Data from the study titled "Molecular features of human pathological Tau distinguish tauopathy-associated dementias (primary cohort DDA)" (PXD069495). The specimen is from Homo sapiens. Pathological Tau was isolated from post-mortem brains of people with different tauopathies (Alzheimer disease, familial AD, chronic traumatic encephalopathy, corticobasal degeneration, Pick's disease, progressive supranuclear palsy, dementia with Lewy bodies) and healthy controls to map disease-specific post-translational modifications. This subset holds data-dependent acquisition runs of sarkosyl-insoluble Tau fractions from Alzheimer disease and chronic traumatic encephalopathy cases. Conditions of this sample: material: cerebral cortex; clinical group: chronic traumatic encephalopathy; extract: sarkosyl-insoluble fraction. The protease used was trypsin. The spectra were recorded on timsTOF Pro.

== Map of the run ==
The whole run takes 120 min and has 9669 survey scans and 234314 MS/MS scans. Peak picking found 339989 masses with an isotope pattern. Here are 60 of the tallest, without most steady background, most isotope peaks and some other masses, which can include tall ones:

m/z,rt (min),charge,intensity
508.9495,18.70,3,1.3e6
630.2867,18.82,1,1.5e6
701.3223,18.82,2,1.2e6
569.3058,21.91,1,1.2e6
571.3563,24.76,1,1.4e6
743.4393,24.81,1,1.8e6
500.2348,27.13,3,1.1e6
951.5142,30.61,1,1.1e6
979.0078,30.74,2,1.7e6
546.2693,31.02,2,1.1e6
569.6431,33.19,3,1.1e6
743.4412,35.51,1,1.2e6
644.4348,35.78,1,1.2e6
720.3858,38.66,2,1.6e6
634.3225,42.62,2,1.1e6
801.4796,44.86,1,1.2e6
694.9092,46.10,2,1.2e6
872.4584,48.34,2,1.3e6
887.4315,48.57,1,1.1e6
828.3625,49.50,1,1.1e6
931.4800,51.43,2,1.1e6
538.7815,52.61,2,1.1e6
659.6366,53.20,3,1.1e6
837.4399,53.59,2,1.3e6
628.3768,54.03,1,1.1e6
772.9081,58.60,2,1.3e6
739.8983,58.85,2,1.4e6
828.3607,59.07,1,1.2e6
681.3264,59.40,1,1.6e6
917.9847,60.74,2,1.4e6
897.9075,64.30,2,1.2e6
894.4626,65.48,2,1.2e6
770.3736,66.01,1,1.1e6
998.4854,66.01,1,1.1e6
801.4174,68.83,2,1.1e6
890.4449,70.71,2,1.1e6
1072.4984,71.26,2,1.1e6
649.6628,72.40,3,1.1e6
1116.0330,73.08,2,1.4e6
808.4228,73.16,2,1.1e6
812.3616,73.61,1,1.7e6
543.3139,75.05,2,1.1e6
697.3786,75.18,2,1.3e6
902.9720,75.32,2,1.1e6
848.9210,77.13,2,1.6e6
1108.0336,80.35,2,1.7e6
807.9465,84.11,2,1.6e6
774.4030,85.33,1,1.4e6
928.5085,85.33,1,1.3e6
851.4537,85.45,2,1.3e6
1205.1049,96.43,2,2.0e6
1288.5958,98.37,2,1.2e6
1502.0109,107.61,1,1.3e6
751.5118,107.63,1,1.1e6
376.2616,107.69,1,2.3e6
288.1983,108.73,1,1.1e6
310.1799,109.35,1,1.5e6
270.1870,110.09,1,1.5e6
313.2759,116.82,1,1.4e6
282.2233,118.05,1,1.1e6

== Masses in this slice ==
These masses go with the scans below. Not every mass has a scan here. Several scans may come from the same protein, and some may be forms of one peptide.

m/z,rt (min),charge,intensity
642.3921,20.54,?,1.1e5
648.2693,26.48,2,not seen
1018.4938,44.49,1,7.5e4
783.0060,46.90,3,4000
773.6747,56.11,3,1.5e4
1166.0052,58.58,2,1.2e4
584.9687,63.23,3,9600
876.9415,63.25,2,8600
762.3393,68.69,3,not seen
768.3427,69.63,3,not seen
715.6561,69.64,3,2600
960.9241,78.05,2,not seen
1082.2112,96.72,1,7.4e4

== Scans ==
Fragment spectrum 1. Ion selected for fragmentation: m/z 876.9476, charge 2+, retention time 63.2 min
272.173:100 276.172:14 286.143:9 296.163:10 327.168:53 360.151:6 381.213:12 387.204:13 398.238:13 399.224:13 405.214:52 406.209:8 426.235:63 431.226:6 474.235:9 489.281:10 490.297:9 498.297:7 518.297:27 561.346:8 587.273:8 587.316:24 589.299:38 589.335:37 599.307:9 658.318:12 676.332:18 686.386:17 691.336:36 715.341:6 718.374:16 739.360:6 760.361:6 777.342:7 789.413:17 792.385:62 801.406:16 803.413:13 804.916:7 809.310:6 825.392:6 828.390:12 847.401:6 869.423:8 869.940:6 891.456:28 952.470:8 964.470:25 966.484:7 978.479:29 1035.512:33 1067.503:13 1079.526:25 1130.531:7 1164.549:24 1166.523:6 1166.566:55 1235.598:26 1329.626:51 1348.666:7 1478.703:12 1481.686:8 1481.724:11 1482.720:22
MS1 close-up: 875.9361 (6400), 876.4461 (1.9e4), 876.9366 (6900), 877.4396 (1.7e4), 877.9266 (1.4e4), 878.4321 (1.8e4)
Leading candidate: FKEIAEAYDVLSDPR
Posterior probability: 99%
Not ruled out: none found
From: DnaJ homolog subfamily B member 1 (DNAJB1, P25685)
Identified fragments:
272.173 100 y2
276.172 14 b2
286.143 9 none
296.163 10 none
327.168 53 none
360.151 6 none
381.213 12 none
387.204 13 y3
398.238 13 none
399.224 13 none
405.214 52 b3
406.209 8 none
426.235 63 none
431.226 6 none
474.235 9 y4
489.281 10 none
490.297 9 none
498.297 7 none
518.297 27 b4
561.346 8 none
587.273 8 none
587.316 24 y5
589.299 38 none
589.335 37 b5
599.307 9 none
658.318 12 none
676.332 18 none
686.386 17 y6
691.336 36 none
715.341 6 none
718.374 16 b6
739.360 6 y13++
760.361 6 none
777.342 7 none
789.413 17 b7
792.385 62 none
801.406 16 y7
803.413 13 y14++
804.916 7 none
809.310 6 none
825.392 6 none
828.390 12 none
847.401 6 none
869.423 8 none
869.940 6 none
891.456 28 none
952.470 8 b8
964.470 25 y8
966.484 7 none
978.479 29 none
1035.512 33 y9
1067.503 13 b9
1079.526 25 none
1130.531 7 none
1164.549 24 y10
1166.523 6 none
1166.566 55 b10
1235.598 26 y11
1329.626 51 none
1348.666 7 y12
1478.703 12 none
1481.686 8 none
1481.724 11 b13
1482.720 22 none

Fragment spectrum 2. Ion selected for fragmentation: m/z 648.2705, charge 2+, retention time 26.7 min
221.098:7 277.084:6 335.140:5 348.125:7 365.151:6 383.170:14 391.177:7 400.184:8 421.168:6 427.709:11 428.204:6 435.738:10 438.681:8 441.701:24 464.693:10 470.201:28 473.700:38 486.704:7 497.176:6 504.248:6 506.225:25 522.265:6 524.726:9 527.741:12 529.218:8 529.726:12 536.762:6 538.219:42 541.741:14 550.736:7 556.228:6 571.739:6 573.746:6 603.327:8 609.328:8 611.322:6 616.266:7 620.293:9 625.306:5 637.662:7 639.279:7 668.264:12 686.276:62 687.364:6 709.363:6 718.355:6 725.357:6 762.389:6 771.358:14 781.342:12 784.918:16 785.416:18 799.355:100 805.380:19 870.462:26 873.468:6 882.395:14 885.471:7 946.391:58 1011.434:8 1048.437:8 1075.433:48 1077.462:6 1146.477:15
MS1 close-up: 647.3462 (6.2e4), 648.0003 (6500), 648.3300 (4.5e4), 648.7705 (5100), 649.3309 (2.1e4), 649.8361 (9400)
Leading candidate: ASSHSTDLM(+15.99)EAM
Posterior probability: 99%
Not ruled out: none found
From: Isoform M1 of Pyruvate kinase PKM (PKM, P14618-2)
Identified fragments:
221.098 7 y2
277.084 6 int M(+15.99)E
335.140 5 none
348.125 7 int M(+15.99)EA
365.151 6 b4-H2O
383.170 14 b4
391.177 7 b8-H2O++
400.184 8 b8++
421.168 6 none
427.709 11 none
428.204 6 none
435.738 10 none
438.681 8 none
441.701 24 none
464.693 10 b9-H2O++
470.201 28 b5
473.700 38 b9++
486.704 7 none
497.176 6 y4
504.248 6 none
506.225 25 none
522.265 6 none
524.726 9 none
527.741 12 none
529.218 8 b10-H2O++
529.726 12 none
536.762 6 none
538.219 42 b10++
541.741 14 none
550.736 7 none
556.228 6 none
571.739 6 none
573.746 6 b11++
603.327 8 none
609.328 8 none
611.322 6 none
616.266 7 precursor-CH4SO++
620.293 9 none
625.306 5 none
637.662 7 none
639.279 7 none
668.264 12 b7-H2O
686.276 62 b7
687.364 6 none
709.363 6 none
718.355 6 none
725.357 6 none
762.389 6 none
771.358 14 none
781.342 12 b8-H2O
784.918 16 none
785.416 18 none
799.355 100 b8
805.380 19 none
870.462 26 none
873.468 6 none
882.395 14 b9-CH4SO
885.471 7 none
946.391 58 b9
1011.434 8 b10-CH4SO
1048.437 8 none
1075.433 48 b10
1077.462 6 none
1146.477 15 b11

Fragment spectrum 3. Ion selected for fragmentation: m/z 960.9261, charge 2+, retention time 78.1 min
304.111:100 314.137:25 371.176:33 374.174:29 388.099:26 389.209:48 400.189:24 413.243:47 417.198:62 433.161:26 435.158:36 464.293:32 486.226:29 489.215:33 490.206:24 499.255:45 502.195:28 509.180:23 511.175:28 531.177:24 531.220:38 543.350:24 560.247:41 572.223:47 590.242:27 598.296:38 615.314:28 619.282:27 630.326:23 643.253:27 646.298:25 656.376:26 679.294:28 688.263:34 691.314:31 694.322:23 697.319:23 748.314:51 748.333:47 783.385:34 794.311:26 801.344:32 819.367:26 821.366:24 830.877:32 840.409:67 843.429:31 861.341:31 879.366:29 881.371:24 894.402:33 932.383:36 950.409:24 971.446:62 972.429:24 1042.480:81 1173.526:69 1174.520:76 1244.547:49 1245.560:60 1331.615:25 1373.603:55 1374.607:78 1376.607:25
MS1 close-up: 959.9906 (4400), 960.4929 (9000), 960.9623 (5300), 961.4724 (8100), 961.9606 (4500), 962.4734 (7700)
Leading candidate: STDLMEAMAMGSVEASYK
Posterior probability: 99%
Not ruled out: none found
From: Isoform M1 of Pyruvate kinase PKM (PKM, P14618-2)
Identified fragments:
304.111 100 b3
314.137 25 none
371.176 33 none
374.174 29 int LME
388.099 26 none
389.209 48 none
400.189 24 none
413.243 47 none
417.198 62 b4
433.161 26 none
435.158 36 none
464.293 32 none
486.226 29 y9++
489.215 33 none
490.206 24 none
499.255 45 none
502.195 28 none
509.180 23 none
511.175 28 none
531.177 24 none
531.220 38 none
543.350 24 none
560.247 41 none
572.223 47 none
590.242 27 none
598.296 38 none
615.314 28 none
619.282 27 none
630.326 23 none
643.253 27 none
646.298 25 none
656.376 26 none
679.294 28 none
688.263 34 none
691.314 31 none
694.322 23 none
697.319 23 none
748.314 51 b7
748.333 47 none
783.385 34 y7
794.311 26 none
801.344 32 none
819.367 26 none
821.366 24 none
830.877 32 none
840.409 67 y8
843.429 31 none
861.341 31 b8-H2O
879.366 29 b8
881.371 24 none
894.402 33 none
932.383 36 b9-H2O
950.409 24 b9
971.446 62 y9
972.429 24 none
1042.480 81 y10
1173.526 69 y11
1174.520 76 y11 M+1
1244.547 49 y12
1245.560 60 y12 M+1
1331.615 25 none
1373.603 55 y13
1374.607 78 y13 M+1
1376.607 25 none

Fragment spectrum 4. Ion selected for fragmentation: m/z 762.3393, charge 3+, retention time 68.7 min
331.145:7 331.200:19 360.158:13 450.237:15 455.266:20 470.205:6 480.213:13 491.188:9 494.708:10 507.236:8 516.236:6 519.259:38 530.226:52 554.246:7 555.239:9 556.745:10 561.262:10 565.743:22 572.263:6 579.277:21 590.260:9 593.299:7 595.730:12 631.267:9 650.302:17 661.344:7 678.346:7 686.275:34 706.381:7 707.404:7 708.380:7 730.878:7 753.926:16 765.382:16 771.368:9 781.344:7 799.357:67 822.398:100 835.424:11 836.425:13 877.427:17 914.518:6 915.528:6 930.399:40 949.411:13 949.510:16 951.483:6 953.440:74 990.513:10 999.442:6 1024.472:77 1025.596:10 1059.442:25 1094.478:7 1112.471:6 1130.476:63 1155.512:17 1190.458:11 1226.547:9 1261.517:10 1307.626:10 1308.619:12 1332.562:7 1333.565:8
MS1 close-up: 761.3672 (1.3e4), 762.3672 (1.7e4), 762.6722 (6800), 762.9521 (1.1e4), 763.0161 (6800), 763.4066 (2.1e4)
Compared with scan 2, the neutral mass is about 989.47 Da heavier. Recurring here: that scan's b5, b7 and b8.
Leading candidate: ASSHSTDLMEAMAMGSVEAS(-18.01)YK
Posterior probability: 80%
Not ruled out: ASSHSTDLMEAMAMGSVE(-18.01)ASYK - 5%
From: Isoform M1 of Pyruvate kinase PKM (PKM, P14618-2)
Identified fragments under the best match:
331.145 7 none
331.200 19 none
360.158 13 int DLM
450.237 15 y4
455.266 20 none
470.205 6 b5
480.213 13 none
491.188 9 none
494.708 10 none
507.236 8 none
516.236 6 none
519.259 38 none
530.226 52 b10++
554.246 7 none
555.239 9 none
556.745 10 none
561.262 10 y5-H2O
565.743 22 b11++
572.263 6 none
579.277 21 y5
590.260 9 none
593.299 7 none
595.730 12 none
631.267 9 b12++
650.302 17 none
661.344 7 none
678.346 7 y6
686.275 34 b7
706.381 7 none
707.404 7 none
708.380 7 none
730.878 7 none
753.926 16 none
765.382 16 y7
771.368 9 a8
781.344 7 b8-H2O
799.357 67 b8
822.398 100 y8
835.424 11 none
836.425 13 none
877.427 17 none
914.518 6 none
915.528 6 none
930.399 40 b9
949.411 13 none
949.510 16 none
951.483 6 none
953.440 74 y9
990.513 10 none
999.442 6 none
1024.472 77 y10
1025.596 10 none
1059.442 25 b10
1094.478 7 none
1112.471 6 b11-H2O
1130.476 63 b11
1155.512 17 y11
1190.458 11 none
1226.547 9 y12
1261.517 10 b12
1307.626 10 none
1308.619 12 none
1332.562 7 b13
1333.565 8 b13 M+1

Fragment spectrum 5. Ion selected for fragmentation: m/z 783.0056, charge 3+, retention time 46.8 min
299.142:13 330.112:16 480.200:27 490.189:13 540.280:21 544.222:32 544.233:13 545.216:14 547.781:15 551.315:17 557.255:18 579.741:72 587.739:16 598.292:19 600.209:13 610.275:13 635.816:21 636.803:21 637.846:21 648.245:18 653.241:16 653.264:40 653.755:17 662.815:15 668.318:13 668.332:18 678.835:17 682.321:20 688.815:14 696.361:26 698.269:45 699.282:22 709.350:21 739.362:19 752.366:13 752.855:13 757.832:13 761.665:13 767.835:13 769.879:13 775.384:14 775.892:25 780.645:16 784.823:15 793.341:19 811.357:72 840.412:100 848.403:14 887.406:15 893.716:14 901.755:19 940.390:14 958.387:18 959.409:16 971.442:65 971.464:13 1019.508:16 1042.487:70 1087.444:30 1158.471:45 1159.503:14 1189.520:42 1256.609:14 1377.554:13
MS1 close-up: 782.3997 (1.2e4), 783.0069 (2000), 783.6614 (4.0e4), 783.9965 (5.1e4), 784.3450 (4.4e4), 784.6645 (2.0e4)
Leading candidate: not identified

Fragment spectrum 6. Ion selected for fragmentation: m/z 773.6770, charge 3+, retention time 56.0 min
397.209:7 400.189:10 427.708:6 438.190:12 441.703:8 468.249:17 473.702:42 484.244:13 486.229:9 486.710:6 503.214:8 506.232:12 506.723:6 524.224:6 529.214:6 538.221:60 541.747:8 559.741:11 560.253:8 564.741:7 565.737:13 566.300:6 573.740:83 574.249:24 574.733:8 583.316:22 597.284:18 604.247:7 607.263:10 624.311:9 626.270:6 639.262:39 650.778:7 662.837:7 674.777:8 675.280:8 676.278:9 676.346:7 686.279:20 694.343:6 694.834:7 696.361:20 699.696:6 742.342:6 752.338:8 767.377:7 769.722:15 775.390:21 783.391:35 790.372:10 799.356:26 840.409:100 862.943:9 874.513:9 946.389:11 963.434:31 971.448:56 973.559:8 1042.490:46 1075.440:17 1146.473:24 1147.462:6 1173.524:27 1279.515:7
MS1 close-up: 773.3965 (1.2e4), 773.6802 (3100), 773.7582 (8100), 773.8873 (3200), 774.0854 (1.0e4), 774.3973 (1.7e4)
Relative to scan 2, the neutral mass is about 1023.48 Da heavier. The peaks in common include that scan's b8, b8++, b9, b9++, b10, b10++, b11 and b11++.
Leading candidate: ASSHSTDLM(+15.99)EAMAMGSVEASYK
Posterior probability: 99%
Not ruled out: none found
From: Isoform M1 of Pyruvate kinase PKM (PKM, P14618-2)
Identified fragments:
397.209 7 y3
400.189 10 b8++
427.708 6 none
438.190 12 none
441.703 8 none
468.249 17 y4
473.702 42 b9++
484.244 13 none
486.229 9 y9++
486.710 6 none
503.214 8 none
506.232 12 none
506.723 6 none
524.224 6 none
529.214 6 b10-H2O++
538.221 60 b10++
541.747 8 none
559.741 11 none
560.253 8 none
564.741 7 b11-H2O++
565.737 13 none
566.300 6 none
573.740 83 b11++
574.249 24 none
574.733 8 none
583.316 22 none
597.284 18 y5
604.247 7 none
607.263 10 none
624.311 9 none
626.270 6 none
639.262 39 b12++
650.778 7 none
662.837 7 none
674.777 8 b13++
675.280 8 b13++ M+1
676.278 9 none
676.346 7 none
686.279 20 b7
694.343 6 none
694.834 7 none
696.361 20 y6
699.696 6 none
742.342 6 none
752.338 8 precursor-CH4SO+++
767.377 7 none
769.722 15 none
775.390 21 none
783.391 35 y7
790.372 10 none
799.356 26 b8
840.409 100 y8
862.943 9 none
874.513 9 none
946.389 11 b9
963.434 31 none
971.448 56 y9
973.559 8 none
1042.490 46 y10
1075.440 17 b10
1146.473 24 b11
1147.462 6 none
1173.524 27 y11
1279.515 7 none

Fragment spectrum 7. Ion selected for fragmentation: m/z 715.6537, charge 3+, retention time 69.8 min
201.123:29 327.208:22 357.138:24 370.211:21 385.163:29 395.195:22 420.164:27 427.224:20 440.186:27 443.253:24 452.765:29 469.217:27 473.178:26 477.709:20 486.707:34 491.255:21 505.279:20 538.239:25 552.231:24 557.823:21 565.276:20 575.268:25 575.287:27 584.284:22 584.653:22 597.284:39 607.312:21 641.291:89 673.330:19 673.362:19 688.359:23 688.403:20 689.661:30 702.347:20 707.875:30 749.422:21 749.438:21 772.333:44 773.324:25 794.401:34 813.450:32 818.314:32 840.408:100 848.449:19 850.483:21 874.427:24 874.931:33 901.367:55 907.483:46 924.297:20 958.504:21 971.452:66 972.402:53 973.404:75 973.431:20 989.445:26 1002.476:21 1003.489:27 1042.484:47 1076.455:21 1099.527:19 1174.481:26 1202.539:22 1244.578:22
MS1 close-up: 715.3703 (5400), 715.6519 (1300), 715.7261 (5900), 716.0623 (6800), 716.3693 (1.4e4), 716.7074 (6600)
Against scan 3, this peptide measures about 224.10 Da heavier. Recurring here: scan 3's y8, y9 and y10. Shifted by that mass: scan 3's b4 to 641.291 (b6 here), b7 to 972.402 (b9 here).
Leading candidate: SHSTDLMEAMAMGSVEASYK
Posterior probability: 90%
Not ruled out: none found
From: Isoform M1 of Pyruvate kinase PKM (PKM, P14618-2)
Identified fragments:
201.123 29 none
327.208 22 none
357.138 24 none
370.211 21 none
385.163 29 none
395.195 22 none
420.164 27 none
427.224 20 none
440.186 27 none
443.253 24 none
452.765 29 none
469.217 27 none
473.178 26 none
477.709 20 b9-H2O++
486.707 34 b9++
491.255 21 none
505.279 20 none
538.239 25 none
552.231 24 b10++
557.823 21 none
565.276 20 none
575.268 25 none
575.287 27 none
584.284 22 none
584.653 22 none
597.284 39 y5
607.312 21 none
641.291 89 b6
673.330 19 none
673.362 19 none
688.359 23 none
688.403 20 none
689.661 30 none
702.347 20 none
707.875 30 none
749.422 21 none
749.438 21 none
772.333 44 b7
773.324 25 none
794.401 34 none
813.450 32 none
818.314 32 none
840.408 100 y8
848.449 19 none
850.483 21 none
874.427 24 none
874.931 33 none
901.367 55 b8
907.483 46 none
924.297 20 none
958.504 21 none
971.452 66 y9
972.402 53 b9
973.404 75 none
973.431 20 none
989.445 26 none
1002.476 21 none
1003.489 27 none
1042.484 47 y10
1076.455 21 none
1099.527 19 none
1174.481 26 b11
1202.539 22 none
1244.578 22 y12

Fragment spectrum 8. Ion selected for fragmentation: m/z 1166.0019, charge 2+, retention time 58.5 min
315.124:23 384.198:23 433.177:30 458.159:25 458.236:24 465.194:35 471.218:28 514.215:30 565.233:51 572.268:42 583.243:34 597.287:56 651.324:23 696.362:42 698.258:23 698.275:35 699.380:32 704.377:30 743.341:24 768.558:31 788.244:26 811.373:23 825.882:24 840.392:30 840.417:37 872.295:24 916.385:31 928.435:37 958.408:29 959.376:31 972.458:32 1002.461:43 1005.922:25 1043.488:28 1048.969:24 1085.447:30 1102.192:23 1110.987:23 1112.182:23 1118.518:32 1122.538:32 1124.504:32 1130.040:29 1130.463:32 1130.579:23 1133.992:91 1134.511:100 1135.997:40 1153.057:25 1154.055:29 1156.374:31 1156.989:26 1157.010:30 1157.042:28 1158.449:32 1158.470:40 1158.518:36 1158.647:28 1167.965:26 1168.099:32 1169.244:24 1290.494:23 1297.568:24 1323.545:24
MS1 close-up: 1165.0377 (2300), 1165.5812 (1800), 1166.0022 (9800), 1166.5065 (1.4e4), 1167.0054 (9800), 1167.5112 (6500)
Leading candidate: no reliable match

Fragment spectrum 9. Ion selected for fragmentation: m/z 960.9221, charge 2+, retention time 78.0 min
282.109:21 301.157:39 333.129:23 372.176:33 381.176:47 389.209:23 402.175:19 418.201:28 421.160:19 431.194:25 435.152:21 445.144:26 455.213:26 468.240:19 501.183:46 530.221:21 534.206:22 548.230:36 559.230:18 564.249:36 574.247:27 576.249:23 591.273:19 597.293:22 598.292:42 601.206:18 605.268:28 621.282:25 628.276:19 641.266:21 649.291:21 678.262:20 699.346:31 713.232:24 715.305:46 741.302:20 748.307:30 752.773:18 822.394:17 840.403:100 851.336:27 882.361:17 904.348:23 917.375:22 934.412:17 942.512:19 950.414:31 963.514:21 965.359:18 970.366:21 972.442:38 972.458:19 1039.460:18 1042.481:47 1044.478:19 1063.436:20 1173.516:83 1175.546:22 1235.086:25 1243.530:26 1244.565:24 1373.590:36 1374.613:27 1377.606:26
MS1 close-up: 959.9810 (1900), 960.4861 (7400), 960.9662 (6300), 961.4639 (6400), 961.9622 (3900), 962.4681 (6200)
The same precursor as scan 3 and at about the same time. Shared peaks include that scan's b7, b9, y8, y10, y11, y12 and y13.
Leading candidate: STDLMEAMAMGSVEASYK
Posterior probability: 90%
Not ruled out: none found
From: Isoform M1 of Pyruvate kinase PKM (PKM, P14618-2)
Identified fragments:
282.109 21 none
301.157 39 none
333.129 23 none
372.176 33 none
381.176 47 none
389.209 23 none
402.175 19 none
418.201 28 none
421.160 19 none
431.194 25 none
435.152 21 none
445.144 26 none
455.213 26 none
468.240 19 y4
501.183 46 none
530.221 21 b5-H2O
534.206 22 none
548.230 36 b5
559.230 18 none
564.249 36 none
574.247 27 none
576.249 23 none
591.273 19 none
597.293 22 y5
598.292 42 none
601.206 18 none
605.268 28 none
621.282 25 none
628.276 19 none
641.266 21 none
649.291 21 none
678.262 20 none
699.346 31 none
713.232 24 none
715.305 46 none
741.302 20 none
748.307 30 b7
752.773 18 none
822.394 17 y8-H2O
840.403 100 y8
851.336 27 none
882.361 17 none
904.348 23 none
917.375 22 none
934.412 17 none
942.512 19 none
950.414 31 b9
963.514 21 none
965.359 18 none
970.366 21 none
972.442 38 none
972.458 19 none
1039.460 18 none
1042.481 47 y10
1044.478 19 none
1063.436 20 b10-H2O
1173.516 83 y11
1175.546 22 none
1235.086 25 none
1243.530 26 none
1244.565 24 y12
1373.590 36 y13
1374.613 27 none
1377.606 26 none

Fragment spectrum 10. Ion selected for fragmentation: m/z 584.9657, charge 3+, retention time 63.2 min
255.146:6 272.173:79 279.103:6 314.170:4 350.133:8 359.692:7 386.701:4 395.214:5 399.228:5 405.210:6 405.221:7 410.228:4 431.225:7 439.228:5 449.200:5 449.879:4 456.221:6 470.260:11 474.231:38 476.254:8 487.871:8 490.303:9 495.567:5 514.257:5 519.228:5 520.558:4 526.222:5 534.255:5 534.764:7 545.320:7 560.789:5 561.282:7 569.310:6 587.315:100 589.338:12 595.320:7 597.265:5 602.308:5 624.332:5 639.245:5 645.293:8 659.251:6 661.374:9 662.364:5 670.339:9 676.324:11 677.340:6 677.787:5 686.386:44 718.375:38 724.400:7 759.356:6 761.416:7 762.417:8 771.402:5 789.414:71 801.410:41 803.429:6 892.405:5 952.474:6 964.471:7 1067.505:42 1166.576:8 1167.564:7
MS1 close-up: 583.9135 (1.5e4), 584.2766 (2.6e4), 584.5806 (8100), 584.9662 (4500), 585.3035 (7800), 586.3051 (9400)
The same neutral mass as scan 1, in a different charge state and at about the same time. Shared peaks include that scan's b9, b10, y2, y4, y5, y6, y7 and y8.
Leading candidate: FKEIAEAYDVLSDPR
Posterior probability: 99%
Not ruled out: none found
From: DnaJ homolog subfamily B member 1 (DNAJB1, P25685)
Identified fragments:
255.146 6 y2-NH3
272.173 79 y2
279.103 6 none
314.170 4 int EIA
350.133 8 int AYD
359.692 7 b6++
386.701 4 b7-NH3++
395.214 5 b7++
399.228 5 none
405.210 6 b3
405.221 7 none
410.228 4 none
431.225 7 none
439.228 5 none
449.200 5 int AYDV
449.879 4 none
456.221 6 y4-H2O
470.260 11 none
474.231 38 y4
476.254 8 none
487.871 8 none
490.303 9 none
495.567 5 none
514.257 5 none
519.228 5 none
520.558 4 none
526.222 5 none
534.255 5 b9++
534.764 7 none
545.320 7 none
560.789 5 none
561.282 7 none
569.310 6 y5-H2O
587.315 100 y5
589.338 12 b5
595.320 7 none
597.265 5 none
602.308 5 none
624.332 5 none
639.245 5 none
645.293 8 none
659.251 6 none
661.374 9 none
662.364 5 none
670.339 9 none
676.324 11 none
677.340 6 none
677.787 5 none
686.386 44 y6
718.375 38 b6
724.400 7 none
759.356 6 none
761.416 7 a7
762.417 8 none
771.402 5 b7-H2O
789.414 71 b7
801.410 41 y7
803.429 6 none
892.405 5 none
952.474 6 b8
964.471 7 y8
1067.505 42 b9
1166.576 8 b10
1167.564 7 none

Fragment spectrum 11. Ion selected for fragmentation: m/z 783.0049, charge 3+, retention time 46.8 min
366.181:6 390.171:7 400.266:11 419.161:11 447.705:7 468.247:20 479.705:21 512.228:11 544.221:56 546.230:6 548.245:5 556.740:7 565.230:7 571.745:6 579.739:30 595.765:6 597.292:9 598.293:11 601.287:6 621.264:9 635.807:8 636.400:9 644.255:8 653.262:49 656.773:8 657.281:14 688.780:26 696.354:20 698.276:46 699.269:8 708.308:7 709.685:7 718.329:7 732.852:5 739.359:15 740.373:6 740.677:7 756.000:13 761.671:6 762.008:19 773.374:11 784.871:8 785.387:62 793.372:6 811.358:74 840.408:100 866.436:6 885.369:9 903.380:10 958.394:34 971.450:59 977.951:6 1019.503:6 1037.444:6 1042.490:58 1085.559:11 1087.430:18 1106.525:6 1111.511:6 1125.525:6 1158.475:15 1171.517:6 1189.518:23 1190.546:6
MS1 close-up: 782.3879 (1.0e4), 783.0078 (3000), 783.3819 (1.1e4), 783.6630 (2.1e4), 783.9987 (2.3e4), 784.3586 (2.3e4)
Leading candidate: AS(+27.99)SHSTDLMEAM(+15.99)AMGSVEASYK
Posterior probability: 10%
Not ruled out: ASS(+27.99)HSTDLMEAM(+15.99)AMGSVEASYK - 10%; ASSHS(+27.99)TDLMEAM(+15.99)AMGSVEASYK - 5%
From: Isoform M1 of Pyruvate kinase PKM (PKM, P14618-2), if the peptide is right
Identified fragments under the best match:
366.181 6 none
390.171 7 none
400.266 11 none
419.161 11 int EAM(+15.99)A
447.705 7 none
468.247 20 y4
479.705 21 b9++
512.228 11 none
544.221 56 b10++
546.230 6 none
548.245 5 none
556.740 7 none
565.230 7 none
571.745 6 none
579.739 30 b11++
595.765 6 none
597.292 9 y5
598.293 11 none
601.287 6 none
621.264 9 none
635.807 8 none
636.400 9 none
644.255 8 b12-H2O++
653.262 49 b12++
656.773 8 none
657.281 14 none
688.780 26 b13++
696.354 20 y6
698.276 46 none
699.269 8 none
708.308 7 none
709.685 7 none
718.329 7 none
732.852 5 none
739.359 15 none
740.373 6 none
740.677 7 none
756.000 13 none
761.671 6 precursor-CH4SO+++
762.008 19 none
773.374 11 none
784.871 8 none
785.387 62 none
793.372 6 none
811.358 74 none
840.408 100 y8
866.436 6 none
885.369 9 none
903.380 10 none
958.394 34 b9
971.450 59 y9
977.951 6 none
1019.503 6 none
1037.444 6 y19++
1042.490 58 y10
1085.559 11 none
1087.430 18 b10
1106.525 6 none
1111.511 6 none
1125.525 6 y11-CH4SO
1158.475 15 b11
1171.517 6 y11-H2O
1189.518 23 y11
1190.546 6 none

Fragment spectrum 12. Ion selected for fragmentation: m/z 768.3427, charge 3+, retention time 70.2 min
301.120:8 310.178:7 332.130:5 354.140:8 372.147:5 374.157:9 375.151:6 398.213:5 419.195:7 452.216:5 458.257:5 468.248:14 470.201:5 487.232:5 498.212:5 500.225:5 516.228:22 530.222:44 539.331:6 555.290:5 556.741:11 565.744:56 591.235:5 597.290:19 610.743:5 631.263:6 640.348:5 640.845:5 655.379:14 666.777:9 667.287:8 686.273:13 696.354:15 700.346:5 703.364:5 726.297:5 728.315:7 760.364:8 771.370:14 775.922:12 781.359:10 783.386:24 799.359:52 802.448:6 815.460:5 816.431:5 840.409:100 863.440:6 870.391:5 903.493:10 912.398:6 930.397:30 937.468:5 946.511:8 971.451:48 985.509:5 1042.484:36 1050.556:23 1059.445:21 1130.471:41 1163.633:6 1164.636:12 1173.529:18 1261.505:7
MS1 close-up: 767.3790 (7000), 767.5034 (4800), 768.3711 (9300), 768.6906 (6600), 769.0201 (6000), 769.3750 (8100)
Relative to scan 6, the neutral mass is about 16.00 Da lighter. Recurring here: scan 6's y4, y5, y6, y7, y8, y9, y10 and y11. Shifted by that mass, divided by the ion's charge: scan 6's b9 to 930.397, b10 to 1059.445, b10++ to 530.222, b11 to 1130.471, b11++ to 565.744.
Leading candidate: ASSHSTDLMEAMAMGSVEASYK
Posterior probability: 99%
Not ruled out: none found
From: Isoform M1 of Pyruvate kinase PKM (PKM, P14618-2)
Identified fragments:
301.120 8 none
310.178 7 y2
332.130 5 none
354.140 8 none
372.147 5 none
374.157 9 none
375.151 6 none
398.213 5 none
419.195 7 none
452.216 5 none
458.257 5 none
468.248 14 y4
470.201 5 b5
487.232 5 none
498.212 5 none
500.225 5 none
516.228 22 none
530.222 44 b10++
539.331 6 none
555.290 5 none
556.741 11 b11-H2O++
565.744 56 b11++
591.235 5 none
597.290 19 y5
610.743 5 none
631.263 6 b12++
640.348 5 none
640.845 5 none
655.379 14 none
666.777 9 b13++
667.287 8 none
686.273 13 b7
696.354 15 y6
700.346 5 none
703.364 5 none
726.297 5 none
728.315 7 none
760.364 8 none
771.370 14 none
775.922 12 none
781.359 10 b8-H2O
783.386 24 y7
799.359 52 b8
802.448 6 none
815.460 5 none
816.431 5 none
840.409 100 y8
863.440 6 none
870.391 5 none
903.493 10 none
912.398 6 b9-H2O
930.397 30 b9
937.468 5 none
946.511 8 none
971.451 48 y9
985.509 5 none
1042.484 36 y10
1050.556 23 none
1059.445 21 b10
1130.471 41 b11
1163.633 6 none
1164.636 12 none
1173.529 18 y11
1261.505 7 b12

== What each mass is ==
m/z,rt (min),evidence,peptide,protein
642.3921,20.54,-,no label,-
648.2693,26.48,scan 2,ASSHSTDLM(+15.99)EAM,PKM
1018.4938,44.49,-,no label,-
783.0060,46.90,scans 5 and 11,AS(+27.99)SHSTDLMEAM(+15.99)AMGSVEASYK (only a guess),"PKM, if the peptide is right"
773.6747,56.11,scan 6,ASSHSTDLM(+15.99)EAMAMGSVEASYK,PKM
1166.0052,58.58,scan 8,no label,-
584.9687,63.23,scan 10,FKEIAEAYDVLSDPR,DNAJB1
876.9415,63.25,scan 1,FKEIAEAYDVLSDPR,DNAJB1
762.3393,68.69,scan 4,ASSHSTDLMEAMAMGSVEAS(-18.01)YK (site uncertain),PKM
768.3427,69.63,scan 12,ASSHSTDLMEAMAMGSVEASYK,PKM
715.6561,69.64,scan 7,SHSTDLMEAMAMGSVEASYK,PKM
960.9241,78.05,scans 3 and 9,STDLMEAMAMGSVEASYK,PKM
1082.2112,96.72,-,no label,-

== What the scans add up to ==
- Scans 2, 3, 4, 6, 7, 9 and 12: 4 peptides of Isoform M1 of Pyruvate kinase PKM (PKM, P14618-2). These scans cover residues 401-422 of its 531 residues. Scan 11 may belong here too.